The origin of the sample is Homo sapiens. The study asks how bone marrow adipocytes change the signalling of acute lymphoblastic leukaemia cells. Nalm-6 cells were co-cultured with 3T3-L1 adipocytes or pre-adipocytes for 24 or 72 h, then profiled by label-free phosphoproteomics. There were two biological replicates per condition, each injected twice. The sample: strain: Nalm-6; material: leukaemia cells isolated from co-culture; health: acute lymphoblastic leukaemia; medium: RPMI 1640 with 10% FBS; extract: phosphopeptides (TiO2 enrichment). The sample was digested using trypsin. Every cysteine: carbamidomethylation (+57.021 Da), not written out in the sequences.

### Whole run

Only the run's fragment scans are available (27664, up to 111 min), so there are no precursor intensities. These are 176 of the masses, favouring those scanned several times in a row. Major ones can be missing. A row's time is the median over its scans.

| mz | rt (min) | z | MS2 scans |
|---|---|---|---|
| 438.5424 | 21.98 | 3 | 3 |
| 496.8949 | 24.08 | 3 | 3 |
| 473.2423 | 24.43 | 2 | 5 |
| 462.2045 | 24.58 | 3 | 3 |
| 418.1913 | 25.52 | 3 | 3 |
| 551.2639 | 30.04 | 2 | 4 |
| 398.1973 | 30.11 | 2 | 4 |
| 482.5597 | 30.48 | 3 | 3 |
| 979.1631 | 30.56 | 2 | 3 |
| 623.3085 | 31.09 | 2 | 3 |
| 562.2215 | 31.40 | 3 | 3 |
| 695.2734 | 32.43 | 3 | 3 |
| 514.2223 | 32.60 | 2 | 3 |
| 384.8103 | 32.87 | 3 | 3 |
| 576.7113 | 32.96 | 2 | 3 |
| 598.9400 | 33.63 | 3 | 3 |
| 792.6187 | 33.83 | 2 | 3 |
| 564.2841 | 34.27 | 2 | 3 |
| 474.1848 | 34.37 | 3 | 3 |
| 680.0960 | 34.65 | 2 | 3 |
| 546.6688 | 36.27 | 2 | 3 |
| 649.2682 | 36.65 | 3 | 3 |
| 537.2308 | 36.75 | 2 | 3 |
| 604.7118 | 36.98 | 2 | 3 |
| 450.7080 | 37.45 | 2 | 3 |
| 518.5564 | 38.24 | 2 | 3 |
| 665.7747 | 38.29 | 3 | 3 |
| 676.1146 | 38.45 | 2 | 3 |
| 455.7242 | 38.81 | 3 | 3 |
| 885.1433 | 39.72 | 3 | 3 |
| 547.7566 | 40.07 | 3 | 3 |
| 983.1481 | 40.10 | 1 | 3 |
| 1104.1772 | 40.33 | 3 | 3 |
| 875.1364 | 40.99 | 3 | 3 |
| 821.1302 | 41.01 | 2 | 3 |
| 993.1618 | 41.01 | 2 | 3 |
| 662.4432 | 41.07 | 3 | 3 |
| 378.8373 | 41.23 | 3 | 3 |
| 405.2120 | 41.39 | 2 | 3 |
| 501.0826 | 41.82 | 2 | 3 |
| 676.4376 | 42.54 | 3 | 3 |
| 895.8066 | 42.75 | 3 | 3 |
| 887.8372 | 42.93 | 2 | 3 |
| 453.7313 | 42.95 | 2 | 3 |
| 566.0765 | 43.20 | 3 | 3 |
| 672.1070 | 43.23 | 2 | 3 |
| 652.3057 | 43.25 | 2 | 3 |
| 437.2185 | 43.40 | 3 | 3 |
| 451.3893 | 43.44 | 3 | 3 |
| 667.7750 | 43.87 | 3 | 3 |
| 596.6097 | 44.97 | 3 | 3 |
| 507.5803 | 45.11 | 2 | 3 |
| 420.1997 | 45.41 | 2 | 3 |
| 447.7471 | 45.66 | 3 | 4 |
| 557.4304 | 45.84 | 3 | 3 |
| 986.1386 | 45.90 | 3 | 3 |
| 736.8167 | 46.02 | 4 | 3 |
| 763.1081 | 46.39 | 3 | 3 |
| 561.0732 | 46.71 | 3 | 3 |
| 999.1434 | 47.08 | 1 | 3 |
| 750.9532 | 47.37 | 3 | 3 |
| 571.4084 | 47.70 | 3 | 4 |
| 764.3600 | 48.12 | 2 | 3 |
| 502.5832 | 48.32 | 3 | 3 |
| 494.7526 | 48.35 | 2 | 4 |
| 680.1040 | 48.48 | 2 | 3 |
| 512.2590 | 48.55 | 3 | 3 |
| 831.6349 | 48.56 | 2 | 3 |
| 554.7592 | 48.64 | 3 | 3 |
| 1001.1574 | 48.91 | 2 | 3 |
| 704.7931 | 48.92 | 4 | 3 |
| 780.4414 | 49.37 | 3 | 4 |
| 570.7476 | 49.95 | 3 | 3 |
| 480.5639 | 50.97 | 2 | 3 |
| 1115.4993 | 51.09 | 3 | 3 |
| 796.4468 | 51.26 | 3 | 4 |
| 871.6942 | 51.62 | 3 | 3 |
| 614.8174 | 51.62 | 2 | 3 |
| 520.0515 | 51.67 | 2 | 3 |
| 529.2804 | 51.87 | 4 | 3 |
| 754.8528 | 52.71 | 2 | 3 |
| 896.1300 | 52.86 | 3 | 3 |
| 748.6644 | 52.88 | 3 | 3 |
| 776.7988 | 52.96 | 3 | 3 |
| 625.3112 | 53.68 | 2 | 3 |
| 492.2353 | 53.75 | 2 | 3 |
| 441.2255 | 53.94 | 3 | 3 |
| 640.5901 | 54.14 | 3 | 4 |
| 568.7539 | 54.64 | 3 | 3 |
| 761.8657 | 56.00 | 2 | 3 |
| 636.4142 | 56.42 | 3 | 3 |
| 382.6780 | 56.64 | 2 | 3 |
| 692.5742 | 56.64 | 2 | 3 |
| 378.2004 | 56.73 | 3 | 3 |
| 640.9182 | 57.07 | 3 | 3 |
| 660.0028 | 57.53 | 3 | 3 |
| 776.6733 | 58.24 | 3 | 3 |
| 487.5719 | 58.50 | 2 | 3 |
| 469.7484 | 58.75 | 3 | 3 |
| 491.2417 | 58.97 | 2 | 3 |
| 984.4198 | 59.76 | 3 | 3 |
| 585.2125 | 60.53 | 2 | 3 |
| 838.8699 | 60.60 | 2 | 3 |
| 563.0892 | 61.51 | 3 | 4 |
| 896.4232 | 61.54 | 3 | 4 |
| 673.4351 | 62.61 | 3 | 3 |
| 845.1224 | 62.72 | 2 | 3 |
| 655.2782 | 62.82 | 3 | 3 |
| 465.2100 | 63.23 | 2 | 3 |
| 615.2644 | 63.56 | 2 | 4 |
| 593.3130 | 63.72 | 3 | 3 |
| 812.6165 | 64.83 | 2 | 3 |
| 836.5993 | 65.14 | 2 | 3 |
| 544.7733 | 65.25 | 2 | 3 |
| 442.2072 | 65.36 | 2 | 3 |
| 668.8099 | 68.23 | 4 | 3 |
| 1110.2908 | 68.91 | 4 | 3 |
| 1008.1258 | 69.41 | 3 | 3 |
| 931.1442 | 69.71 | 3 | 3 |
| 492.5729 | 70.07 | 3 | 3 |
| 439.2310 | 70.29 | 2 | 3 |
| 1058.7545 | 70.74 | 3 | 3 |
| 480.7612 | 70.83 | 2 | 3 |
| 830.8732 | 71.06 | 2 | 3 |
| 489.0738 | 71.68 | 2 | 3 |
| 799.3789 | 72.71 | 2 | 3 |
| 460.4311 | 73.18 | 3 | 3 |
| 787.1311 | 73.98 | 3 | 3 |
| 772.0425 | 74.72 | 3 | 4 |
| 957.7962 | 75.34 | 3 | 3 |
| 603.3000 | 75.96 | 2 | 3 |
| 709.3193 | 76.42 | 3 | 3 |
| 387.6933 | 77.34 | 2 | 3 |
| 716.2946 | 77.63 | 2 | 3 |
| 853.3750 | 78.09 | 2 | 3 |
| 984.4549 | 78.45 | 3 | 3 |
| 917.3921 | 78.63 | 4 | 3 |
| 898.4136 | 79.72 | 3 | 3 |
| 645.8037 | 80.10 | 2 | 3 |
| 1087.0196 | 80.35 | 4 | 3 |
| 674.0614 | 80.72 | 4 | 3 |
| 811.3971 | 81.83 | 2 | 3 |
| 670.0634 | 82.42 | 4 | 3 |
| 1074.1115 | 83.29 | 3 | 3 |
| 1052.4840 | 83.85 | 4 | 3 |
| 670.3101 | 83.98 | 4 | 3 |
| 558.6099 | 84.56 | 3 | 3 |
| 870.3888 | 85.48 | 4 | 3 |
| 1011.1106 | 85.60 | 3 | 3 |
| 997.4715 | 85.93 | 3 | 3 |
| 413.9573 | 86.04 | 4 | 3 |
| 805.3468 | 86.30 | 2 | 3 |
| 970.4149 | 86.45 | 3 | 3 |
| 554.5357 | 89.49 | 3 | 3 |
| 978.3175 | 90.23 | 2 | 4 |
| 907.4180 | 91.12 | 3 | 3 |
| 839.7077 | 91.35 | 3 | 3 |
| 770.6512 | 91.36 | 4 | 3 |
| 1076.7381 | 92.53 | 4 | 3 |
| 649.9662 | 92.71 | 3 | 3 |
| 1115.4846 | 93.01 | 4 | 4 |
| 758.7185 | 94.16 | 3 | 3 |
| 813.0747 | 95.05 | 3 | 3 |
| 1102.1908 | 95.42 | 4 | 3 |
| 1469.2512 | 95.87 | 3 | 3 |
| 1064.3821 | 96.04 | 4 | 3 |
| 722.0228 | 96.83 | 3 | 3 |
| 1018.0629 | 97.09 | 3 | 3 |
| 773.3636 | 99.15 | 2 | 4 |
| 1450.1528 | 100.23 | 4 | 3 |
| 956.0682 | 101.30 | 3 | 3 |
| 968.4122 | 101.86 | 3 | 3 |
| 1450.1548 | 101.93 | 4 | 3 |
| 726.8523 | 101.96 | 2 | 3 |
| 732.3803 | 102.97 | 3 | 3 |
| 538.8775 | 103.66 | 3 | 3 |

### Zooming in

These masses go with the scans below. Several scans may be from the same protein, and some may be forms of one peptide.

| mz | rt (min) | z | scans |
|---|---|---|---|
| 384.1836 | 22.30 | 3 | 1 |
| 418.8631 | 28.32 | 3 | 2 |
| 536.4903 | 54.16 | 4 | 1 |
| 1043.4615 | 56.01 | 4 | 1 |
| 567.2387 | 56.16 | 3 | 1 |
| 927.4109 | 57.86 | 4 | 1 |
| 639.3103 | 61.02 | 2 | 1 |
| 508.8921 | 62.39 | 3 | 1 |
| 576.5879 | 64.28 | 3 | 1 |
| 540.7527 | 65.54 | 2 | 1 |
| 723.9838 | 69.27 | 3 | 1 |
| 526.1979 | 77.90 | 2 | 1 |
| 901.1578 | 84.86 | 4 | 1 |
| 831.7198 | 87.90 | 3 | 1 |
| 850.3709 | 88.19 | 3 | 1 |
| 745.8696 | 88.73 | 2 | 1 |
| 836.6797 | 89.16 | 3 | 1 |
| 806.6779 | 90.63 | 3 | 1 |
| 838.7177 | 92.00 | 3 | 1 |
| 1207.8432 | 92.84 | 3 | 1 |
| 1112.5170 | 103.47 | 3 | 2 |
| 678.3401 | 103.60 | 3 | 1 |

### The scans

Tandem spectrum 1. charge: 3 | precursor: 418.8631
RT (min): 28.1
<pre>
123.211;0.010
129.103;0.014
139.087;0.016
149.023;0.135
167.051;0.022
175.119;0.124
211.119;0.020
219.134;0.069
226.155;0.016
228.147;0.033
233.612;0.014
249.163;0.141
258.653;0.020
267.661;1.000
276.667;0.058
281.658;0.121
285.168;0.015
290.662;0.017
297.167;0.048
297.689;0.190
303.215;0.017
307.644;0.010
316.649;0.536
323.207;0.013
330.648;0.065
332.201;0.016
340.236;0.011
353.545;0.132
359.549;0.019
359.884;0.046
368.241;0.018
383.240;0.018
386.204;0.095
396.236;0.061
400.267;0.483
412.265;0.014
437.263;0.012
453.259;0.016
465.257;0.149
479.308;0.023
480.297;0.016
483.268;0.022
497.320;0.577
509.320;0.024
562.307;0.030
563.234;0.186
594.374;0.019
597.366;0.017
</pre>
Possible peptides: {"ARS(+79.97)VS(+79.97)PPPKR": 0.99}
Annotation:
<pre>
123.211;0.010 "unknown"
129.103;0.014 "unknown"
139.087;0.016 "unknown"
149.023;0.135 "unknown"
167.051;0.022 "unknown"
175.119;0.124 "y1"
211.119;0.020 "b2-NH3"
219.134;0.069 "unknown"
226.155;0.016 "int PK"
228.147;0.033 "b2"
233.612;0.014 "unknown"
249.163;0.141 "y4^2"
258.653;0.020 "unknown"
267.661;1.000 "unknown"
276.667;0.058 "unknown"
281.658;0.121 "unknown"
285.168;0.015 "unknown"
290.662;0.017 "unknown"
297.167;0.048 "b3-H3PO4"
297.689;0.190 "y5^2"
303.215;0.017 "y2"
307.644;0.010 "unknown"
316.649;0.536 "unknown"
323.207;0.013 "int PPK"
330.648;0.065 "b6-H3PO4^2"
332.201;0.016 "y6-H3PO4^2"
340.236;0.011 "unknown"
353.545;0.132 "unknown"
359.549;0.019 "unknown"
359.884;0.046 "unknown"
368.241;0.018 "unknown"
383.240;0.018 "y3-NH3"
386.204;0.095 "precursor-H3PO4^3"
396.236;0.061 "b4-H3PO4"
400.267;0.483 "y3"
412.265;0.014 "unknown"
437.263;0.012 "unknown"
453.259;0.016 "unknown"
465.257;0.149 "unknown"
479.308;0.023 "y4-H2O"
480.297;0.016 "y4-NH3"
483.268;0.022 "unknown"
497.320;0.577 "y4"
509.320;0.024 "unknown"
562.307;0.030 "unknown"
563.234;0.186 "b5-H3PO4"
594.374;0.019 "y5"
597.366;0.017 "unknown"
</pre>

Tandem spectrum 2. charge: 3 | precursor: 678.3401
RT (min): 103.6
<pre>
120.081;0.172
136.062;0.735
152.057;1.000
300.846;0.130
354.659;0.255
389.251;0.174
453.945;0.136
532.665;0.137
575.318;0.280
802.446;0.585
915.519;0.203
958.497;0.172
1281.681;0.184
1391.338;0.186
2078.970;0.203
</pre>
Possible peptides: {"T(+79.97)PASINATPANINLADLTR": 0.30, "TPASINAT(+79.97)PANINLADLTR": 0.20, "TPAS(+79.97)INATPANINLADLTR": 0.10, "none of these": 0.40}
Same sequence; the site is what is uncertain.
Annotation, taking the likeliest candidate:
<pre>
120.081;0.172 "unknown"
136.062;0.735 "unknown"
152.057;1.000 "unknown"
300.846;0.130 "unknown"
354.659;0.255 "unknown"
389.251;0.174 "y3"
453.945;0.136 "unknown"
532.665;0.137 "unknown"
575.318;0.280 "y5"
802.446;0.585 "y7"
915.519;0.203 "y8"
958.497;0.172 "unknown"
1281.681;0.184 "y12-NH3"
1391.338;0.186 "unknown"
2078.970;0.203 "unknown"
</pre>

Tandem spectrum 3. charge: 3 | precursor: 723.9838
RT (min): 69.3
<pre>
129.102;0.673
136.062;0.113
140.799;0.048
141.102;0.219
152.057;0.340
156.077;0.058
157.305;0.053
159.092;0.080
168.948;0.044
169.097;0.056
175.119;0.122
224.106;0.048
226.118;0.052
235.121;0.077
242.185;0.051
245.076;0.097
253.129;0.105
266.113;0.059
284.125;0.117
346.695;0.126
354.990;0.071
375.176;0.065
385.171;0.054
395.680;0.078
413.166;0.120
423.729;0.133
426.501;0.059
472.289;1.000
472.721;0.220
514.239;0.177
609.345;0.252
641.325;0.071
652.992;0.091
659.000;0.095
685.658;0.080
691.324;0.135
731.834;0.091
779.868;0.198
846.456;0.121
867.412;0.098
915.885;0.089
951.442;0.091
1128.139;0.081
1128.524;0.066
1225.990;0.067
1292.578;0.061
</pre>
Possible peptides: {"KLSSWDQAET(+79.97)PGHT(+79.97)PSLR": 0.85, "none of these": 0.15}
Annotation:
<pre>
129.102;0.673 "unknown"
136.062;0.113 "unknown"
140.799;0.048 "unknown"
141.102;0.219 "unknown"
152.057;0.340 "unknown"
156.077;0.058 "unknown"
157.305;0.053 "unknown"
159.092;0.080 "imm W"
168.948;0.044 "unknown"
169.097;0.056 "unknown"
175.119;0.122 "y1"
224.106;0.048 "unknown"
226.118;0.052 "unknown"
235.121;0.077 "unknown"
242.185;0.051 "b2"
245.076;0.097 "unknown"
253.129;0.105 "unknown"
266.113;0.059 "unknown"
284.125;0.117 "unknown"
346.695;0.126 "y6-H3PO4^2"
354.990;0.071 "unknown"
375.176;0.065 "unknown"
385.171;0.054 "unknown"
395.680;0.078 "y6^2"
413.166;0.120 "unknown"
423.729;0.133 "y8-H3PO4^2"
426.501;0.059 "unknown"
472.289;1.000 "y4"
472.721;0.220 "y8^2"
514.239;0.177 "b9-H2O^2"
609.345;0.252 "unknown"
641.325;0.071 "unknown"
652.992;0.091 "unknown"
659.000;0.095 "unknown"
685.658;0.080 "unknown"
691.324;0.135 "precursor-H3PO4^3"
731.834;0.091 "unknown"
779.868;0.198 "unknown"
846.456;0.121 "y8-H3PO4"
867.412;0.098 "unknown"
915.885;0.089 "y16-H3PO4^2"
951.442;0.091 "unknown"
1128.139;0.081 "unknown"
1128.524;0.066 "b10-H3PO4"
1225.990;0.067 "unknown"
1292.578;0.061 "unknown"
</pre>

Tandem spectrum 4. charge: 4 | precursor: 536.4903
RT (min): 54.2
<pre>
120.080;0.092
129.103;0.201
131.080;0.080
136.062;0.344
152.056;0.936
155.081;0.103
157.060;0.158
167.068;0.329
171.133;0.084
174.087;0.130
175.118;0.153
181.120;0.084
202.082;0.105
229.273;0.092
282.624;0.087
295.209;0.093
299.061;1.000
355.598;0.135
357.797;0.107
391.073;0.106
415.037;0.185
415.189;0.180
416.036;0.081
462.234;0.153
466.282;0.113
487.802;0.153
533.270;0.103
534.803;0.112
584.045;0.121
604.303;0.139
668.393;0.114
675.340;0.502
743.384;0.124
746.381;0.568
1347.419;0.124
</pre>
Possible peptides: {"NSASMS(+79.97)PGHPTHLAAAASAER": 0.60, "NSAS(+79.97)MSPGHPTHLAAAASAER": 0.25, "none of these": 0.15}
Same sequence; the site is what is uncertain.
Annotation, taking the likeliest candidate:
<pre>
120.080;0.092 "unknown"
129.103;0.201 "unknown"
131.080;0.080 "unknown"
136.062;0.344 "unknown"
152.056;0.936 "unknown"
155.081;0.103 "unknown"
157.060;0.158 "unknown"
167.068;0.329 "unknown"
171.133;0.084 "unknown"
174.087;0.130 "a2"
175.118;0.153 "y1"
181.120;0.084 "unknown"
202.082;0.105 "b2"
229.273;0.092 "unknown"
282.624;0.087 "unknown"
295.209;0.093 "unknown"
299.061;1.000 "unknown"
355.598;0.135 "unknown"
357.797;0.107 "unknown"
391.073;0.106 "unknown"
415.037;0.185 "unknown"
415.189;0.180 "unknown"
416.036;0.081 "unknown"
462.234;0.153 "y4"
466.282;0.113 "unknown"
487.802;0.153 "unknown"
533.270;0.103 "y5"
534.803;0.112 "unknown"
584.045;0.121 "unknown"
604.303;0.139 "y6"
668.393;0.114 "unknown"
675.340;0.502 "y7"
743.384;0.124 "y15^2"
746.381;0.568 "y8"
1347.419;0.124 "unknown"
</pre>

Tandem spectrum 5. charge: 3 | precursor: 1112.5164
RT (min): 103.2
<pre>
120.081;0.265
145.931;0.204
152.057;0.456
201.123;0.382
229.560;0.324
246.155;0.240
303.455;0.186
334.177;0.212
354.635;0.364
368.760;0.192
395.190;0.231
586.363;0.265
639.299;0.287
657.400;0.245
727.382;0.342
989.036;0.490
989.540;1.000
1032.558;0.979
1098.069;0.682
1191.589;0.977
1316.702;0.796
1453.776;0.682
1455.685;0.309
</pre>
Possible peptides: {"EVTTGADS(+79.97)NGEMSPAELLHFQQQQALQVAR": 0.40, "EVTT(+79.97)GADSNGEMSPAELLHFQQQQALQVAR": 0.25, "EVT(+79.97)TGADSNGEMSPAELLHFQQQQALQVAR": 0.25}
Same sequence; the site is what is uncertain.
Annotation, taking the likeliest candidate:
<pre>
120.081;0.265 "imm F"
145.931;0.204 "unknown"
152.057;0.456 "unknown"
201.123;0.382 "a2"
229.560;0.324 "unknown"
246.155;0.240 "y2"
303.455;0.186 "unknown"
334.177;0.212 "unknown"
354.635;0.364 "unknown"
368.760;0.192 "unknown"
395.190;0.231 "unknown"
586.363;0.265 "y5"
639.299;0.287 "unknown"
657.400;0.245 "y6"
727.382;0.342 "y12^2"
989.036;0.490 "y17^2"
989.540;1.000 "y17^2 isotope"
1032.558;0.979 "y18^2"
1098.069;0.682 "y19^2"
1191.589;0.977 "unknown"
1316.702;0.796 "y11"
1453.776;0.682 "y12"
1455.685;0.309 "unknown"
</pre>

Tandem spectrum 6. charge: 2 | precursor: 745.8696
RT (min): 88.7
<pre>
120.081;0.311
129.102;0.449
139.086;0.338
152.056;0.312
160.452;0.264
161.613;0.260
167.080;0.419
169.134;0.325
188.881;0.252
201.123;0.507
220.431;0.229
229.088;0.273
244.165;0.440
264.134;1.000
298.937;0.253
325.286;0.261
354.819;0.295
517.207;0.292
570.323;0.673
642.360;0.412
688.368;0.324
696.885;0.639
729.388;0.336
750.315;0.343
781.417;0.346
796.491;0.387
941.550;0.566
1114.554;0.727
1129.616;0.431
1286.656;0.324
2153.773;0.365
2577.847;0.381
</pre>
Possible peptides: {"S(+79.97)PPTTMLLPASPAK": 0.90}
Annotation:
<pre>
120.081;0.311 "unknown"
129.102;0.449 "y1-H2O"
139.086;0.338 "unknown"
152.056;0.312 "unknown"
160.452;0.264 "unknown"
161.613;0.260 "unknown"
167.080;0.419 "b2-H3PO4"
169.134;0.325 "unknown"
188.881;0.252 "unknown"
201.123;0.507 "y2-NH3"
220.431;0.229 "unknown"
229.088;0.273 "unknown"
244.165;0.440 "unknown"
264.134;1.000 "b3-H3PO4"
298.937;0.253 "unknown"
325.286;0.261 "unknown"
354.819;0.295 "unknown"
517.207;0.292 "unknown"
570.323;0.673 "y6"
642.360;0.412 "unknown"
688.368;0.324 "unknown"
696.885;0.639 "precursor-H3PO4^2"
729.388;0.336 "unknown"
750.315;0.343 "unknown"
781.417;0.346 "unknown"
796.491;0.387 "y8"
941.550;0.566 "unknown"
1114.554;0.727 "unknown"
1129.616;0.431 "y11"
1286.656;0.324 "unknown"
2153.773;0.365 "unknown"
2577.847;0.381 "unknown"
</pre>

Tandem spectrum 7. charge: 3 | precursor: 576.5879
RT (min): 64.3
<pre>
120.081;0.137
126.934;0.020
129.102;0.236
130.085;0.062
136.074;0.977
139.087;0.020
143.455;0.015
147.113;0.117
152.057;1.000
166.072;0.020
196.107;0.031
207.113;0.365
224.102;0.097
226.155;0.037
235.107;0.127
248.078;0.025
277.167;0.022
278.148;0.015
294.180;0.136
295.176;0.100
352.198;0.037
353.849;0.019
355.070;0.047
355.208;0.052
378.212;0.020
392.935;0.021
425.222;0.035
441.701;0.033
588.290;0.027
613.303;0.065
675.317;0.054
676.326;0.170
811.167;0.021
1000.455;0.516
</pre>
Possible peptides: {"YATS(+79.97)PKPNNSYMFK": 0.85, "YAT(+79.97)SPKPNNSYMFK": 0.15}
Same sequence; the site is what is uncertain.
Annotation, taking the likeliest candidate:
<pre>
120.081;0.137 "imm F"
126.934;0.020 "unknown"
129.102;0.236 "y1-H2O"
130.085;0.062 "y1-NH3"
136.074;0.977 "imm Y"
139.087;0.020 "unknown"
143.455;0.015 "unknown"
147.113;0.117 "y1"
152.057;1.000 "unknown"
166.072;0.020 "unknown"
196.107;0.031 "unknown"
207.113;0.365 "a2"
224.102;0.097 "unknown"
226.155;0.037 "int PK"
235.107;0.127 "b2"
248.078;0.025 "unknown"
277.167;0.022 "unknown"
278.148;0.015 "unknown"
294.180;0.136 "y2"
295.176;0.100 "unknown"
352.198;0.037 "unknown"
353.849;0.019 "unknown"
355.070;0.047 "unknown"
355.208;0.052 "unknown"
378.212;0.020 "unknown"
392.935;0.021 "unknown"
425.222;0.035 "y3"
441.701;0.033 "unknown"
588.290;0.027 "y4"
613.303;0.065 "y10^2"
675.317;0.054 "y5"
676.326;0.170 "unknown"
811.167;0.021 "unknown"
1000.455;0.516 "y8"
</pre>

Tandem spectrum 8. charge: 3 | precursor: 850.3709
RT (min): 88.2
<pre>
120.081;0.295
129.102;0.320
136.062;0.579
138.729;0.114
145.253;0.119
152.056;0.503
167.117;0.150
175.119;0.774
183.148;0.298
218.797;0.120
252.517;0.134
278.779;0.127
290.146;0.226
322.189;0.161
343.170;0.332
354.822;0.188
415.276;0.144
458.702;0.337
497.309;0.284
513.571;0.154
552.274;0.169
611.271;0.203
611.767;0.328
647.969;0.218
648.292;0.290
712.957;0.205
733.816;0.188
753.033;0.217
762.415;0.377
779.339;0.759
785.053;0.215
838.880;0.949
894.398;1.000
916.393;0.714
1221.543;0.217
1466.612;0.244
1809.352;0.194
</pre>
Possible peptides: {"KLTAT(+79.97)PT(+79.97)PLGGMTGFHMQTEDR": 0.75, "KLT(+79.97)ATPT(+79.97)PLGGMTGFHMQTEDR": 0.15}
Same sequence; the site is what is uncertain.
Annotation, taking the likeliest candidate:
<pre>
120.081;0.295 "imm F"
129.102;0.320 "unknown"
136.062;0.579 "unknown"
138.729;0.114 "unknown"
145.253;0.119 "unknown"
152.056;0.503 "unknown"
167.117;0.150 "unknown"
175.119;0.774 "y1"
183.148;0.298 "unknown"
218.797;0.120 "unknown"
252.517;0.134 "unknown"
278.779;0.127 "unknown"
290.146;0.226 "y2"
322.189;0.161 "unknown"
343.170;0.332 "unknown"
354.822;0.188 "unknown"
415.276;0.144 "unknown"
458.702;0.337 "y7^2"
497.309;0.284 "b5-H3PO4"
513.571;0.154 "unknown"
552.274;0.169 "unknown"
611.271;0.203 "y10^2"
611.767;0.328 "unknown"
647.969;0.218 "unknown"
648.292;0.290 "y5"
712.957;0.205 "unknown"
733.816;0.188 "y13^2"
753.033;0.217 "unknown"
762.415;0.377 "unknown"
779.339;0.759 "y6"
785.053;0.215 "unknown"
838.880;0.949 "y15^2"
894.398;1.000 "unknown"
916.393;0.714 "y7"
1221.543;0.217 "y10"
1466.612;0.244 "y13"
1809.352;0.194 "unknown"
</pre>

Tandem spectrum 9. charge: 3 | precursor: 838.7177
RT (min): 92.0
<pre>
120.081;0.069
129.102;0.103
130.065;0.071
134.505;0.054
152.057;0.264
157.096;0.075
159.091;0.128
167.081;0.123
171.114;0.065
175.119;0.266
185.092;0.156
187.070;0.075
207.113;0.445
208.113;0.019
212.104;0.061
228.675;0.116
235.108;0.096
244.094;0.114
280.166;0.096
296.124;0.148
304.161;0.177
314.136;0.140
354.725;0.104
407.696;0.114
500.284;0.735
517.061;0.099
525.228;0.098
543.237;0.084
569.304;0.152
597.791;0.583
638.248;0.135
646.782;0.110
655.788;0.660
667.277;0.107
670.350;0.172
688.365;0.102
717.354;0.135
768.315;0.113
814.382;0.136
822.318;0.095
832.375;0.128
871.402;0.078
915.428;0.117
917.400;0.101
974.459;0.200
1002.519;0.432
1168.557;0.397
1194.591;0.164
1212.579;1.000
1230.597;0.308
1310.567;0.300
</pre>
Possible peptides: {"SFNSDSPSIIGVPSETQTS(+79.97)PVER": 0.90}
Annotation:
<pre>
120.081;0.069 "imm F"
129.102;0.103 "int GV-CO"
130.065;0.071 "unknown"
134.505;0.054 "unknown"
152.057;0.264 "unknown"
157.096;0.075 "int GV"
159.091;0.128 "unknown"
167.081;0.123 "int SP-H2O"
171.114;0.065 "int IG"
175.119;0.266 "y1"
185.092;0.156 "int SP"
187.070;0.075 "unknown"
207.113;0.445 "a2"
208.113;0.019 "unknown"
212.104;0.061 "unknown"
228.675;0.116 "unknown"
235.108;0.096 "b2"
244.094;0.114 "unknown"
280.166;0.096 "unknown"
296.124;0.148 "int PSE-H2O"
304.161;0.177 "y2"
314.136;0.140 "int PSE"
354.725;0.104 "unknown"
407.696;0.114 "unknown"
500.284;0.735 "y4"
517.061;0.099 "unknown"
525.228;0.098 "unknown"
543.237;0.084 "int PSETQ"
569.304;0.152 "y5-H3PO4"
597.791;0.583 "unknown"
638.248;0.135 "b6"
646.782;0.110 "y11-H2O^2"
655.788;0.660 "y11^2"
667.277;0.107 "y5"
670.350;0.172 "y6-H3PO4"
688.365;0.102 "unknown"
717.354;0.135 "unknown"
768.315;0.113 "y6"
814.382;0.136 "unknown"
822.318;0.095 "b8"
832.375;0.128 "unknown"
871.402;0.078 "unknown"
915.428;0.117 "unknown"
917.400;0.101 "b9-H2O"
974.459;0.200 "unknown"
1002.519;0.432 "unknown"
1168.557;0.397 "unknown"
1194.591;0.164 "unknown"
1212.579;1.000 "y11-H3PO4"
1230.597;0.308 "unknown"
1310.567;0.300 "y11"
</pre>

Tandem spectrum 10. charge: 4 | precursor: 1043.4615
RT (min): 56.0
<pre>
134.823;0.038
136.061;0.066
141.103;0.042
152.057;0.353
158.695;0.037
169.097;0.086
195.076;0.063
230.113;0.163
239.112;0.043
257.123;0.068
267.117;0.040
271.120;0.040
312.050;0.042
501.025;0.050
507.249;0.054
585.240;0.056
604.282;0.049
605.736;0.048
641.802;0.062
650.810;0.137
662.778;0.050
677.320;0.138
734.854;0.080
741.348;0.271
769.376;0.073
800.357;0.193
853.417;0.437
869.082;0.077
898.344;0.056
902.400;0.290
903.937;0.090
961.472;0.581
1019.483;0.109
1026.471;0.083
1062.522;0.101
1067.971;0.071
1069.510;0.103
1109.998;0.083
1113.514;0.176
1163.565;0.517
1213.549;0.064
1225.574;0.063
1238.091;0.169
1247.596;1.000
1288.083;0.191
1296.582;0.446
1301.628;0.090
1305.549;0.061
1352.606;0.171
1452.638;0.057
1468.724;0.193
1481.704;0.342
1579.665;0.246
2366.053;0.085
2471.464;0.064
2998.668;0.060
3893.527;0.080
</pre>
Possible peptides: {"TQS(+79.97)EESRPQSLQQPATSTTETPAS(+79.97)PAHTTPQTQSTSGR": 0.50, "TQSEES(+79.97)RPQSLQQPATSTTETPAS(+79.97)PAHTTPQTQSTSGR": 0.35, "TQSEESRPQS(+79.97)LQQPATSTTETPAS(+79.97)PAHTTPQTQSTSGR": 0.05}
Same sequence; the site is what is uncertain.
Annotation, taking the likeliest candidate:
<pre>
134.823;0.038 "unknown"
136.061;0.066 "unknown"
141.103;0.042 "int PA-CO"
152.057;0.353 "unknown"
158.695;0.037 "unknown"
169.097;0.086 "int PA"
195.076;0.063 "unknown"
230.113;0.163 "b2"
239.112;0.043 "int HT"
257.123;0.068 "int QQ"
267.117;0.040 "unknown"
271.120;0.040 "unknown"
312.050;0.042 "unknown"
501.025;0.050 "unknown"
507.249;0.054 "y5"
585.240;0.056 "unknown"
604.282;0.049 "unknown"
605.736;0.048 "b10^2"
641.802;0.062 "y12-H2O^2"
650.810;0.137 "y12^2"
662.778;0.050 "unknown"
677.320;0.138 "b12-H3PO4^2"
734.854;0.080 "y14^2"
741.348;0.271 "b13-H3PO4^2"
769.376;0.073 "y15-H3PO4^2"
800.357;0.193 "b7-H3PO4"
853.417;0.437 "y17-H3PO4^2"
869.082;0.077 "unknown"
898.344;0.056 "b7"
902.400;0.290 "y17^2"
903.937;0.090 "y18-H3PO4^2"
961.472;0.581 "y9"
1019.483;0.109 "unknown"
1026.471;0.083 "unknown"
1062.522;0.101 "y10"
1067.971;0.071 "y20^2"
1069.510;0.103 "y21-H3PO4^2"
1109.998;0.083 "y21-NH3^2"
1113.514;0.176 "unknown"
1163.565;0.517 "y11"
1213.549;0.064 "unknown"
1225.574;0.063 "b11-H3PO4"
1238.091;0.169 "unknown"
1247.596;1.000 "y25-H3PO4^2"
1288.083;0.191 "y25-NH3^2"
1296.582;0.446 "y25^2"
1301.628;0.090 "unknown"
1305.549;0.061 "b11-H2O"
1352.606;0.171 "unknown"
1452.638;0.057 "unknown"
1468.724;0.193 "y14"
1481.704;0.342 "b13-H3PO4"
1579.665;0.246 "b13"
2366.053;0.085 "unknown"
2471.464;0.064 "unknown"
2998.668;0.060 "unknown"
3893.527;0.080 "unknown"
</pre>

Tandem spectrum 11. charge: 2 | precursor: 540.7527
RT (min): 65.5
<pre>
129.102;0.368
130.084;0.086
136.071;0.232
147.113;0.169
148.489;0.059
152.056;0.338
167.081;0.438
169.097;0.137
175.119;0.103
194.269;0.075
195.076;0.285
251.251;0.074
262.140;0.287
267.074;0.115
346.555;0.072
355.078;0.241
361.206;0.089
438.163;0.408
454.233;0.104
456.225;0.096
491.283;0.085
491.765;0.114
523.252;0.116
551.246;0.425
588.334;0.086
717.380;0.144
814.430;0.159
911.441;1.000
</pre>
Possible peptides: {"VS(+79.97)PENLVDK": 0.99}
Annotation:
<pre>
129.102;0.368 "y1-H2O"
130.084;0.086 "y1-NH3"
136.071;0.232 "unknown"
147.113;0.169 "y1"
148.489;0.059 "unknown"
152.056;0.338 "unknown"
167.081;0.438 "unknown"
169.097;0.137 "b2-H3PO4"
175.119;0.103 "unknown"
194.269;0.075 "unknown"
195.076;0.285 "unknown"
251.251;0.074 "unknown"
262.140;0.287 "y2"
267.074;0.115 "b2"
346.555;0.072 "unknown"
355.078;0.241 "unknown"
361.206;0.089 "y3"
438.163;0.408 "unknown"
454.233;0.104 "unknown"
456.225;0.096 "unknown"
491.283;0.085 "unknown"
491.765;0.114 "precursor-H3PO4^2"
523.252;0.116 "unknown"
551.246;0.425 "unknown"
588.334;0.086 "y5"
717.380;0.144 "y6"
814.430;0.159 "y7"
911.441;1.000 "unknown"
</pre>

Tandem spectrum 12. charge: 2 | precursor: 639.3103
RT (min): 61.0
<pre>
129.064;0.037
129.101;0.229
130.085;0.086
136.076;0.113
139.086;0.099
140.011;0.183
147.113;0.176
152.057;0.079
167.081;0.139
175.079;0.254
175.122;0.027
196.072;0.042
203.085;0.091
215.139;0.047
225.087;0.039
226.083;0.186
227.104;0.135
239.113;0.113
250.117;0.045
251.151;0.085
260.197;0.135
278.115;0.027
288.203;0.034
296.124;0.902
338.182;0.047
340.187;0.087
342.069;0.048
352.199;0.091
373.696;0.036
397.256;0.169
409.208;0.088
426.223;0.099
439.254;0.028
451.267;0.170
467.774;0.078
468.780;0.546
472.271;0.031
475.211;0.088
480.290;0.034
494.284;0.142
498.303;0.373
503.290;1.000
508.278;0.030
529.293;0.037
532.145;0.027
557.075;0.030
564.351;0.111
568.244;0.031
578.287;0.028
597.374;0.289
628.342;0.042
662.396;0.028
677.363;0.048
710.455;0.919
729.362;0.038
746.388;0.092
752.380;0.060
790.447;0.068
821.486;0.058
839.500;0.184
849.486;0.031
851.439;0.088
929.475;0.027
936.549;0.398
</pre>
Possible peptides: {"SSS(+79.97)PELVTHLK": 0.95}
Annotation:
<pre>
129.064;0.037 "unknown"
129.101;0.229 "y1-H2O"
130.085;0.086 "y1-NH3"
136.076;0.113 "unknown"
139.086;0.099 "unknown"
140.011;0.183 "unknown"
147.113;0.176 "y1"
152.057;0.079 "unknown"
167.081;0.139 "unknown"
175.079;0.254 "unknown"
175.122;0.027 "unknown"
196.072;0.042 "unknown"
203.085;0.091 "unknown"
215.139;0.047 "unknown"
225.087;0.039 "unknown"
226.083;0.186 "unknown"
227.104;0.135 "int PE"
239.113;0.113 "int TH"
250.117;0.045 "unknown"
251.151;0.085 "int HL"
260.197;0.135 "y2"
278.115;0.027 "unknown"
288.203;0.034 "unknown"
296.124;0.902 "unknown"
338.182;0.047 "int VTH"
340.187;0.087 "int PEL"
342.069;0.048 "b3"
352.199;0.091 "int THL"
373.696;0.036 "unknown"
397.256;0.169 "y3"
409.208;0.088 "unknown"
426.223;0.099 "unknown"
439.254;0.028 "int PELV"
451.267;0.170 "int LVTH"
467.774;0.078 "unknown"
468.780;0.546 "y8^2"
472.271;0.031 "unknown"
475.211;0.088 "unknown"
480.290;0.034 "y4-H2O"
494.284;0.142 "unknown"
498.303;0.373 "y4"
503.290;1.000 "y9-H3PO4^2"
508.278;0.030 "unknown"
529.293;0.037 "unknown"
532.145;0.027 "unknown"
557.075;0.030 "unknown"
564.351;0.111 "unknown"
568.244;0.031 "unknown"
578.287;0.028 "unknown"
597.374;0.289 "y5"
628.342;0.042 "unknown"
662.396;0.028 "unknown"
677.363;0.048 "int PELVTH"
710.455;0.919 "y6"
729.362;0.038 "unknown"
746.388;0.092 "unknown"
752.380;0.060 "unknown"
790.447;0.068 "unknown"
821.486;0.058 "y7-H2O"
839.500;0.184 "y7"
849.486;0.031 "unknown"
851.439;0.088 "unknown"
929.475;0.027 "unknown"
936.549;0.398 "y8"
</pre>

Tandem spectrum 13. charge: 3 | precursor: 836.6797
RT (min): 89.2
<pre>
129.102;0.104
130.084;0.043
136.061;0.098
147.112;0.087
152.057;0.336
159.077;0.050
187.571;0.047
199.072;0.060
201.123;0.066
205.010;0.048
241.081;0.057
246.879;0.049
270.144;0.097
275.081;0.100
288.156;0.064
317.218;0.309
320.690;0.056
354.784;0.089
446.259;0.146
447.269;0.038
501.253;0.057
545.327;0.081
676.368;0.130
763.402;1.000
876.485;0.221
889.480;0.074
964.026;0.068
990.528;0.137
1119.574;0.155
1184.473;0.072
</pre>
Possible peptides: {"SSLSNCNSDS(+79.97)EQENISMVEGLK": 0.35, "SSLSNCNS(+79.97)DSEQENISMVEGLK": 0.30, "SSLS(+79.97)NCNSDSEQENISMVEGLK": 0.15, "SS(+79.97)LSNCNSDSEQENISMVEGLK": 0.05, "none of these": 0.15}
Same sequence; the site is what is uncertain.
Annotation, taking the likeliest candidate:
<pre>
129.102;0.104 "y1-H2O"
130.084;0.043 "y1-NH3"
136.061;0.098 "unknown"
147.112;0.087 "y1"
152.057;0.336 "unknown"
159.077;0.050 "unknown"
187.571;0.047 "unknown"
199.072;0.060 "unknown"
201.123;0.066 "int SL"
205.010;0.048 "unknown"
241.081;0.057 "unknown"
246.879;0.049 "unknown"
270.144;0.097 "b3-H2O"
275.081;0.100 "int NC"
288.156;0.064 "b3"
317.218;0.309 "y3"
320.690;0.056 "unknown"
354.784;0.089 "unknown"
446.259;0.146 "y4"
447.269;0.038 "unknown"
501.253;0.057 "unknown"
545.327;0.081 "y5"
676.368;0.130 "y6"
763.402;1.000 "y7"
876.485;0.221 "y8"
889.480;0.074 "unknown"
964.026;0.068 "unknown"
990.528;0.137 "y9"
1119.574;0.155 "y10"
1184.473;0.072 "unknown"
</pre>

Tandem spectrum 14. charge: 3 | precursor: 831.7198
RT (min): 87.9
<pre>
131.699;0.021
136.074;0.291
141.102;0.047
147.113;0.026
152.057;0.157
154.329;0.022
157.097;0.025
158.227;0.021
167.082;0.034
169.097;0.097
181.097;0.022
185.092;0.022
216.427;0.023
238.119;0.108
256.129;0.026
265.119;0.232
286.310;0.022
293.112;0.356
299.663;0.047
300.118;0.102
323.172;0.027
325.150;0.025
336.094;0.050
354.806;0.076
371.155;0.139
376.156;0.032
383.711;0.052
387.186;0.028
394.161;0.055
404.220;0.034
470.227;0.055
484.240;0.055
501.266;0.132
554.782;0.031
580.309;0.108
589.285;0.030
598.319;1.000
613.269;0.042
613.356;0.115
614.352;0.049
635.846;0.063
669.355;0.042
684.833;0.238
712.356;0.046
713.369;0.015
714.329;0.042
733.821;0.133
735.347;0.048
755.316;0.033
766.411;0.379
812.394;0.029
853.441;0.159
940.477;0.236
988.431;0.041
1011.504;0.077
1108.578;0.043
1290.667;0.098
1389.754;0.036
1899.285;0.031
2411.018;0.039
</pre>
Possible peptides: {"YETPSDAIEVIS(+79.97)PASSPAPPQEK": 0.98}
Annotation:
<pre>
131.699;0.021 "unknown"
136.074;0.291 "imm Y"
141.102;0.047 "int PA-CO"
147.113;0.026 "y1"
152.057;0.157 "unknown"
154.329;0.022 "unknown"
157.097;0.025 "int PS-CO"
158.227;0.021 "unknown"
167.082;0.034 "int PS-H2O"
169.097;0.097 "int PA"
181.097;0.022 "unknown"
185.092;0.022 "int PS"
216.427;0.023 "unknown"
238.119;0.108 "int PAS-H2O"
256.129;0.026 "int PAS"
265.119;0.232 "a2"
286.310;0.022 "unknown"
293.112;0.356 "b2"
299.663;0.047 "y5^2"
300.118;0.102 "int PSD"
323.172;0.027 "int PPQ"
325.150;0.025 "unknown"
336.094;0.050 "int S(+79.97)PA"
354.806;0.076 "unknown"
371.155;0.139 "int PSDA"
376.156;0.032 "b3-H2O"
383.711;0.052 "y7^2"
387.186;0.028 "y3-NH3"
394.161;0.055 "b3"
404.220;0.034 "y3"
470.227;0.055 "unknown"
484.240;0.055 "y4-NH3"
501.266;0.132 "y4"
554.782;0.031 "y11^2"
580.309;0.108 "y5-H2O"
589.285;0.030 "unknown"
598.319;1.000 "y5"
613.269;0.042 "unknown"
613.356;0.115 "unknown"
614.352;0.049 "unknown"
635.846;0.063 "unknown"
669.355;0.042 "y6"
684.833;0.238 "unknown"
712.356;0.046 "unknown"
713.369;0.015 "unknown"
714.329;0.042 "unknown"
733.821;0.133 "unknown"
735.347;0.048 "y14-H2O^2"
755.316;0.033 "unknown"
766.411;0.379 "y7"
812.394;0.029 "unknown"
853.441;0.159 "y8"
940.477;0.236 "y9"
988.431;0.041 "b9-H2O"
1011.504;0.077 "y10"
1108.578;0.043 "y11"
1290.667;0.098 "y13-H3PO4"
1389.754;0.036 "y14-H3PO4"
1899.285;0.031 "unknown"
2411.018;0.039 "unknown"
</pre>

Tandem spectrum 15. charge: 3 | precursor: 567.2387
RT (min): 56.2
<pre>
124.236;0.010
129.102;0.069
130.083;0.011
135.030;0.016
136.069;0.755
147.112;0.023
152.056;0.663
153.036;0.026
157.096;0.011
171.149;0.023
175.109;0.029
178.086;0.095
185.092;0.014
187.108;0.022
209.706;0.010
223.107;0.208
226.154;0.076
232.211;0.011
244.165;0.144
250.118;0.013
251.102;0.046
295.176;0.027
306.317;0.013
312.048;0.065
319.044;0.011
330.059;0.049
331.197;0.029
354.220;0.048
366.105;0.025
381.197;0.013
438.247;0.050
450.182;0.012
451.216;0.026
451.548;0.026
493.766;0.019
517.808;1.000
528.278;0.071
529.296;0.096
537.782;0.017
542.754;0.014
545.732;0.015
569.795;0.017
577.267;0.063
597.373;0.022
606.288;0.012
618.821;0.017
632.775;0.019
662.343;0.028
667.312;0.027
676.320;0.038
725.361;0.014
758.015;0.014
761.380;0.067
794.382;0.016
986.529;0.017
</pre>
Possible peptides: {"YSPTS(+79.97)PKYS(+79.97)PTSPK": 0.98}
Annotation:
<pre>
124.236;0.010 "unknown"
129.102;0.069 "y1-H2O"
130.083;0.011 "unknown"
135.030;0.016 "unknown"
136.069;0.755 "unknown"
147.112;0.023 "y1"
152.056;0.663 "unknown"
153.036;0.026 "unknown"
157.096;0.011 "y3-H2O^2"
171.149;0.023 "unknown"
175.109;0.029 "unknown"
178.086;0.095 "unknown"
185.092;0.014 "unknown"
187.108;0.022 "unknown"
209.706;0.010 "unknown"
223.107;0.208 "a2"
226.154;0.076 "y2-H2O"
232.211;0.011 "unknown"
244.165;0.144 "y2"
250.118;0.013 "unknown"
251.102;0.046 "b2"
295.176;0.027 "unknown"
306.317;0.013 "unknown"
312.048;0.065 "unknown"
319.044;0.011 "unknown"
330.059;0.049 "unknown"
331.197;0.029 "y3"
354.220;0.048 "unknown"
366.105;0.025 "unknown"
381.197;0.013 "y7-H3PO4^2"
438.247;0.050 "unknown"
450.182;0.012 "unknown"
451.216;0.026 "unknown"
451.548;0.026 "unknown"
493.766;0.019 "y9-H3PO4^2"
517.808;1.000 "unknown"
528.278;0.071 "unknown"
529.296;0.096 "y5"
537.782;0.017 "unknown"
542.754;0.014 "y9^2"
545.732;0.015 "unknown"
569.795;0.017 "unknown"
577.267;0.063 "y10-H3PO4^2"
597.373;0.022 "unknown"
606.288;0.012 "unknown"
618.821;0.017 "unknown"
632.775;0.019 "unknown"
662.343;0.028 "unknown"
667.312;0.027 "unknown"
676.320;0.038 "y12-H3PO4^2"
725.361;0.014 "unknown"
758.015;0.014 "unknown"
761.380;0.067 "y7-H3PO4"
794.382;0.016 "unknown"
986.529;0.017 "y9-H3PO4"
</pre>

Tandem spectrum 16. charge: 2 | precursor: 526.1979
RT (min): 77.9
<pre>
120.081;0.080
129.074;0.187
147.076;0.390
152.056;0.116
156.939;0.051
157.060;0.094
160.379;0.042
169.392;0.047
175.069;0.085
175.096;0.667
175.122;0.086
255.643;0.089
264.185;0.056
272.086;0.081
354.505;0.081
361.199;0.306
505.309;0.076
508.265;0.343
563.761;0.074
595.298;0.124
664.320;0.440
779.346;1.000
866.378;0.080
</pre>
Possible peptides: {"SSDS(+79.97)SFWR": 0.95}
Annotation:
<pre>
120.081;0.080 "imm F"
129.074;0.187 "unknown"
147.076;0.390 "a2"
152.056;0.116 "unknown"
156.939;0.051 "unknown"
157.060;0.094 "b2-H2O"
160.379;0.042 "unknown"
169.392;0.047 "unknown"
175.069;0.085 "b2"
175.096;0.667 "unknown"
175.122;0.086 "y1"
255.643;0.089 "unknown"
264.185;0.056 "unknown"
272.086;0.081 "b3-H2O"
354.505;0.081 "unknown"
361.199;0.306 "y2"
505.309;0.076 "unknown"
508.265;0.343 "y3"
563.761;0.074 "unknown"
595.298;0.124 "y4"
664.320;0.440 "y5-H3PO4"
779.346;1.000 "y6-H3PO4"
866.378;0.080 "y7-H3PO4"
</pre>

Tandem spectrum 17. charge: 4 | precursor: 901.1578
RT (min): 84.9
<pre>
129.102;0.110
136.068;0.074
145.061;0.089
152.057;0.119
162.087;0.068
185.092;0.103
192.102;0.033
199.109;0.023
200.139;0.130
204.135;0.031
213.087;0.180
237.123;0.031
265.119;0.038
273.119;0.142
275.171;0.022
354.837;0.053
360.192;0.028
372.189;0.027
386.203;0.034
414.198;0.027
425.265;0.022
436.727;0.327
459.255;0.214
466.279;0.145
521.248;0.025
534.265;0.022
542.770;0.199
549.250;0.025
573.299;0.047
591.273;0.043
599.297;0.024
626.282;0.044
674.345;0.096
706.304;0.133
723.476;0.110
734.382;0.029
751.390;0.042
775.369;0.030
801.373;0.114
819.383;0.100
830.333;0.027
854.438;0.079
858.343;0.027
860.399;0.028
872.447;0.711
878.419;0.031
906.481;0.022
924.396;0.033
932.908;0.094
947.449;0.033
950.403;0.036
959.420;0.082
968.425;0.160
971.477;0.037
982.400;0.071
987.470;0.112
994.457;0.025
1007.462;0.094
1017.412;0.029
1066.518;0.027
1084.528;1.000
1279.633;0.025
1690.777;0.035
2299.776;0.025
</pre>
Possible peptides: {"YTLENKEEGS(+79.97)LSDTEADAVSGQLPDPTTNPSAGK": 0.35, "YTLENKEEGSLS(+79.97)DTEADAVSGQLPDPTTNPSAGK": 0.35, "YTLENKEEGSLSDT(+79.97)EADAVSGQLPDPTTNPSAGK": 0.20}
Same sequence; the site is what is uncertain.
Annotation, taking the likeliest candidate:
<pre>
129.102;0.110 "y1-H2O"
136.068;0.074 "unknown"
145.061;0.089 "int SG"
152.057;0.119 "unknown"
162.087;0.068 "unknown"
185.092;0.103 "int PS"
192.102;0.033 "unknown"
199.109;0.023 "int PT"
200.139;0.130 "unknown"
204.135;0.031 "y2"
213.087;0.180 "int PD"
237.123;0.031 "a2"
265.119;0.038 "b2"
273.119;0.142 "int SGQ"
275.171;0.022 "y3"
354.837;0.053 "unknown"
360.192;0.028 "b3-H2O"
372.189;0.027 "int ENK"
386.203;0.034 "int SGQL"
414.198;0.027 "int PTTN"
425.265;0.022 "unknown"
436.727;0.327 "y9^2"
459.255;0.214 "y5"
466.279;0.145 "unknown"
521.248;0.025 "unknown"
534.265;0.022 "unknown"
542.770;0.199 "y11^2"
549.250;0.025 "unknown"
573.299;0.047 "y6"
591.273;0.043 "unknown"
599.297;0.024 "unknown"
626.282;0.044 "int PDPTTN"
674.345;0.096 "y7"
706.304;0.133 "unknown"
723.476;0.110 "unknown"
734.382;0.029 "unknown"
751.390;0.042 "unknown"
775.369;0.030 "b14-H3PO4^2"
801.373;0.114 "unknown"
819.383;0.100 "unknown"
830.333;0.027 "unknown"
854.438;0.079 "y9-H2O"
858.343;0.027 "unknown"
860.399;0.028 "b7-H2O"
872.447;0.711 "y9"
878.419;0.031 "b7"
906.481;0.022 "unknown"
924.396;0.033 "b16^2"
932.908;0.094 "b17-H3PO4^2"
947.449;0.033 "unknown"
950.403;0.036 "unknown"
959.420;0.082 "unknown"
968.425;0.160 "b18-H3PO4^2"
971.477;0.037 "unknown"
982.400;0.071 "unknown"
987.470;0.112 "y10"
994.457;0.025 "y29^3"
1007.462;0.094 "b8"
1017.412;0.029 "b18^2"
1066.518;0.027 "y11-H2O"
1084.528;1.000 "y11"
1279.633;0.025 "unknown"
1690.777;0.035 "unknown"
2299.776;0.025 "unknown"
</pre>

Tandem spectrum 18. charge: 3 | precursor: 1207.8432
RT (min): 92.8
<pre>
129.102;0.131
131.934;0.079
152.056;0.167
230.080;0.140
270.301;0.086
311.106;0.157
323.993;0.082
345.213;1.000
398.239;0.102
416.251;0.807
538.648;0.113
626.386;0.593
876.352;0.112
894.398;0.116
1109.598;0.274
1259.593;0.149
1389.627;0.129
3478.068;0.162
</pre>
Possible peptides: {"YM(+15.99)AENPTAGVVQEEEEDNLEYDS(+79.97)DGNPIAPTK": 0.60, "none of these": 0.40}
Annotation:
<pre>
129.102;0.131 "y1-H2O"
131.934;0.079 "unknown"
152.056;0.167 "unknown"
230.080;0.140 "unknown"
270.301;0.086 "unknown"
311.106;0.157 "b2"
323.993;0.082 "unknown"
345.213;1.000 "y3"
398.239;0.102 "y4-H2O"
416.251;0.807 "y4"
538.648;0.113 "unknown"
626.386;0.593 "y6"
876.352;0.112 "b8-H2O"
894.398;0.116 "unknown"
1109.598;0.274 "unknown"
1259.593;0.149 "b12-H2O"
1389.627;0.129 "unknown"
3478.068;0.162 "unknown"
</pre>

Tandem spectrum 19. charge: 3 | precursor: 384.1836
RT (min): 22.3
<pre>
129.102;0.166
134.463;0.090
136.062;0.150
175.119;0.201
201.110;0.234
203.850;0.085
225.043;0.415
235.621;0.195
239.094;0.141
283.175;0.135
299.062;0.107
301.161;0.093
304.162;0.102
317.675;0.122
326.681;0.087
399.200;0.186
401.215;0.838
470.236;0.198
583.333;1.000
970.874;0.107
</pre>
Possible peptides: {"GSRPGKS(+79.97)PER": 0.99}
Annotation:
<pre>
129.102;0.166 "unknown"
134.463;0.090 "unknown"
136.062;0.150 "unknown"
175.119;0.201 "y1"
201.110;0.234 "y3^2"
203.850;0.085 "unknown"
225.043;0.415 "unknown"
235.621;0.195 "y4-H3PO4^2"
239.094;0.141 "unknown"
283.175;0.135 "int PGK"
299.062;0.107 "unknown"
301.161;0.093 "b3"
304.162;0.102 "y2"
317.675;0.122 "unknown"
326.681;0.087 "b7-H3PO4^2"
399.200;0.186 "unknown"
401.215;0.838 "y3"
470.236;0.198 "y4-H3PO4"
583.333;1.000 "b6"
970.874;0.107 "unknown"
</pre>

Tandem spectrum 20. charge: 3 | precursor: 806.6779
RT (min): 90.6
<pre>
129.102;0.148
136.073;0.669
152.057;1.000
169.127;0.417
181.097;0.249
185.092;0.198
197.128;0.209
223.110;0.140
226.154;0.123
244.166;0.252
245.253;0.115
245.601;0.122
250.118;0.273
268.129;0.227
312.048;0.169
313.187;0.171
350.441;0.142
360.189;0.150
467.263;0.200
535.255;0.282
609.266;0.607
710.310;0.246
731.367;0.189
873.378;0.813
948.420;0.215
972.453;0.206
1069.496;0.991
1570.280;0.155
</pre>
Possible peptides: {"YSPTSPTYS(+79.97)PTSPVYTPTS(+79.97)PK": 0.25, "YSPTS(+79.97)PTYSPTSPVYTPTS(+79.97)PK": 0.20, "YS(+79.97)PTSPTYSPTSPVYTPTS(+79.97)PK": 0.15, "YSPTSPTY(+79.97)SPTSPVYTPTS(+79.97)PK": 0.10, "none of these": 0.30}
Same sequence; the site is what is uncertain.
Annotation, taking the likeliest candidate:
<pre>
129.102;0.148 "y1-H2O"
136.073;0.669 "imm Y"
152.057;1.000 "unknown"
169.127;0.417 "unknown"
181.097;0.249 "unknown"
185.092;0.198 "int SP"
197.128;0.209 "int PV"
223.110;0.140 "a2"
226.154;0.123 "y2-H2O"
244.166;0.252 "y2"
245.253;0.115 "unknown"
245.601;0.122 "unknown"
250.118;0.273 "unknown"
268.129;0.227 "unknown"
312.048;0.169 "unknown"
313.187;0.171 "y3-H3PO4"
350.441;0.142 "unknown"
360.189;0.150 "unknown"
467.263;0.200 "unknown"
535.255;0.282 "y9^2"
609.266;0.607 "y5"
710.310;0.246 "y6"
731.367;0.189 "unknown"
873.378;0.813 "y7"
948.420;0.215 "unknown"
972.453;0.206 "y8"
1069.496;0.991 "y9"
1570.280;0.155 "unknown"
</pre>

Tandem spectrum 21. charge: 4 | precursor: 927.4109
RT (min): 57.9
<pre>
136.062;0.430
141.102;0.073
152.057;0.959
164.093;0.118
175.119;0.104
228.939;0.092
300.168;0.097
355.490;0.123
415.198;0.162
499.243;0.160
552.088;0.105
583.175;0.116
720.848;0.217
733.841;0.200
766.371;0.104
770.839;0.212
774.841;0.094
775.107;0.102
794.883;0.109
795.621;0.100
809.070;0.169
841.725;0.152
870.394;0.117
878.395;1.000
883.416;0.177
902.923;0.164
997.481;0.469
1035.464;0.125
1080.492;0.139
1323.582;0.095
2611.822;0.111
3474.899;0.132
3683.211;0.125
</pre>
Possible peptides: {"IWDPTPSHT(+79.97)PAGAATPGRGDTPGHAT(+79.97)PGHGGATSSAR": 0.15, "IWDPTPSHTPAGAATPGRGDT(+79.97)PGHAT(+79.97)PGHGGATSSAR": 0.10, "IWDPTPSHTPAGAAT(+79.97)PGRGDTPGHAT(+79.97)PGHGGATSSAR": 0.10, "IWDPT(+79.97)PSHTPAGAATPGRGDTPGHAT(+79.97)PGHGGATSSAR": 0.10, "none of these": 0.55}
Same sequence; the site is what is uncertain.
Annotation, taking the likeliest candidate:
<pre>
136.062;0.430 "unknown"
141.102;0.073 "unknown"
152.057;0.959 "unknown"
164.093;0.118 "unknown"
175.119;0.104 "y1"
228.939;0.092 "unknown"
300.168;0.097 "b2"
355.490;0.123 "unknown"
415.198;0.162 "b3"
499.243;0.160 "y11^2"
552.088;0.105 "unknown"
583.175;0.116 "unknown"
720.848;0.217 "unknown"
733.841;0.200 "unknown"
766.371;0.104 "unknown"
770.839;0.212 "y16^2"
774.841;0.094 "unknown"
775.107;0.102 "unknown"
794.883;0.109 "unknown"
795.621;0.100 "unknown"
809.070;0.169 "unknown"
841.725;0.152 "unknown"
870.394;0.117 "unknown"
878.395;1.000 "unknown"
883.416;0.177 "unknown"
902.923;0.164 "precursor-H3PO4^4"
997.481;0.469 "y11"
1035.464;0.125 "unknown"
1080.492;0.139 "unknown"
1323.582;0.095 "unknown"
2611.822;0.111 "unknown"
3474.899;0.132 "unknown"
3683.211;0.125 "unknown"
</pre>

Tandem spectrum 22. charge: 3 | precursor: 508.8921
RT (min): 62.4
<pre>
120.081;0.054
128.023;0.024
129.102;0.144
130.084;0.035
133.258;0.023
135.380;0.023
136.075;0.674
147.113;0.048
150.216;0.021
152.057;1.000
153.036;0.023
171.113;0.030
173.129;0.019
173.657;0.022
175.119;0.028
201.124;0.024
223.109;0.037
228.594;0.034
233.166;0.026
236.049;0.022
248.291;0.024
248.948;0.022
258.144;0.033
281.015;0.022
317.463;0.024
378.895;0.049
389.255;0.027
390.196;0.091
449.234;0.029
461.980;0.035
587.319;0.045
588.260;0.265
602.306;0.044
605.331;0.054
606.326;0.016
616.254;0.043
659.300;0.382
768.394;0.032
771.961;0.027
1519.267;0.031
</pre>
Possible peptides: {"KFLESYAT(+79.97)DNEK": 0.99}
Annotation:
<pre>
120.081;0.054 "imm F"
128.023;0.024 "unknown"
129.102;0.144 "y1-H2O"
130.084;0.035 "y1-NH3"
133.258;0.023 "unknown"
135.380;0.023 "unknown"
136.075;0.674 "imm Y"
147.113;0.048 "y1"
150.216;0.021 "unknown"
152.057;1.000 "unknown"
153.036;0.023 "unknown"
171.113;0.030 "unknown"
173.129;0.019 "unknown"
173.657;0.022 "unknown"
175.119;0.028 "unknown"
201.124;0.024 "unknown"
223.109;0.037 "unknown"
228.594;0.034 "unknown"
233.166;0.026 "unknown"
236.049;0.022 "unknown"
248.291;0.024 "unknown"
248.948;0.022 "unknown"
258.144;0.033 "y2-H2O"
281.015;0.022 "unknown"
317.463;0.024 "unknown"
378.895;0.049 "unknown"
389.255;0.027 "b3"
390.196;0.091 "y3"
449.234;0.029 "unknown"
461.980;0.035 "unknown"
587.319;0.045 "b5-H2O"
588.260;0.265 "y5-H3PO4"
602.306;0.044 "unknown"
605.331;0.054 "b5"
606.326;0.016 "unknown"
616.254;0.043 "b10-H2O^2"
659.300;0.382 "y6-H3PO4"
768.394;0.032 "b6"
771.961;0.027 "unknown"
1519.267;0.031 "unknown"
</pre>

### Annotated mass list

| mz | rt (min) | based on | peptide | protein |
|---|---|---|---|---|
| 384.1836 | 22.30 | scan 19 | GSRPGKS(+79.97)PER | NCOR1 |
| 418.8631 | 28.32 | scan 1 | ARS(+79.97)VS(+79.97)PPPKR | SRSF6 |
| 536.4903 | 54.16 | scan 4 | NSASMS(+79.97)PGHPTHLAAAASAER (site uncertain) | NCOR1 |
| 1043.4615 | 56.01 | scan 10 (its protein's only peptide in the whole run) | TQS(+79.97)EESRPQSLQQPATSTTETPAS(+79.97)PAHTTPQTQSTSGR (site uncertain) | ATF2 (rests on one peptide) |
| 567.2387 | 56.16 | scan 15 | YSPTS(+79.97)PKYS(+79.97)PTSPK | POLR2A |
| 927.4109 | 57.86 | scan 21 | IWDPTPSHT(+79.97)PAGAATPGRGDTPGHAT(+79.97)PGHGGATSSAR (only a guess) | SF3B1, if the peptide is right |
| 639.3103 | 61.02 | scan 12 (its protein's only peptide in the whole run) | SSS(+79.97)PELVTHLK | ARHGAP1 (rests on one peptide) |
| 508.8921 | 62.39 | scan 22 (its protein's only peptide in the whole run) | KFLESYAT(+79.97)DNEK | UPF3B (rests on one peptide) |
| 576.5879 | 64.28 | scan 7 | YATS(+79.97)PKPNNSYMFK (site uncertain) | FAM117B |
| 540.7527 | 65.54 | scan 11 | VS(+79.97)PENLVDK | NCOR1 |
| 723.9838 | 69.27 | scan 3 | KLSSWDQAET(+79.97)PGHT(+79.97)PSLR | SF3B1 |
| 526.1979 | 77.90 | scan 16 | SSDS(+79.97)SFWR | TCL1A |
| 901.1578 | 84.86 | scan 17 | YTLENKEEGS(+79.97)LSDTEADAVSGQLPDPTTNPSAGK (site uncertain) | LRRC47 |
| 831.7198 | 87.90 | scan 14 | YETPSDAIEVIS(+79.97)PASSPAPPQEK | NCOR1 |
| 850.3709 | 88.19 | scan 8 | KLTAT(+79.97)PT(+79.97)PLGGMTGFHMQTEDR (site uncertain) | SF3B1 |
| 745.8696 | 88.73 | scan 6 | S(+79.97)PPTTMLLPASPAK | HMGXB4 |
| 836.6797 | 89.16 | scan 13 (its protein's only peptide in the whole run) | SSLSNCNSDS(+79.97)EQENISMVEGLK (site uncertain) | SHCBP1 (rests on one peptide) |
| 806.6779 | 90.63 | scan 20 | YSPTSPTYS(+79.97)PTSPVYTPTS(+79.97)PK (only a guess) | POLR2A, if the peptide is right |
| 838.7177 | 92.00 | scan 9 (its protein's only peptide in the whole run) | SFNSDSPSIIGVPSETQTS(+79.97)PVER | KIAA1958 (rests on one peptide) |
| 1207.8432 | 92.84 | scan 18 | YM(+15.99)AENPTAGVVQEEEEDNLEYDS(+79.97)DGNPIAPTK (uncertain) | DDX42, if the peptide is right |
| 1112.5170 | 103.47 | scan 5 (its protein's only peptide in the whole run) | EVTTGADS(+79.97)NGEMSPAELLHFQQQQALQVAR (site uncertain) | FOXP4 (rests on one peptide) |
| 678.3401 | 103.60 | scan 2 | T(+79.97)PASINATPANINLADLTR (only a guess) | SUPT6H, if the peptide is right |

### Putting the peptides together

- Scans 3 and 8: 2 peptides of Splicing factor 3B subunit 1 (SF3B1, O75533). These scans cover residues 214-231 and 430-451 of its 1304 residues. Scan 21 may belong here too.
- Scans 4, 11, 14 and 19: 4 peptides of Nuclear receptor corepressor 1 (NCOR1, O75376). These scans cover residues 1694-1714, 1966-1988, 2119-2127 and 2130-2139 of its 2440 residues.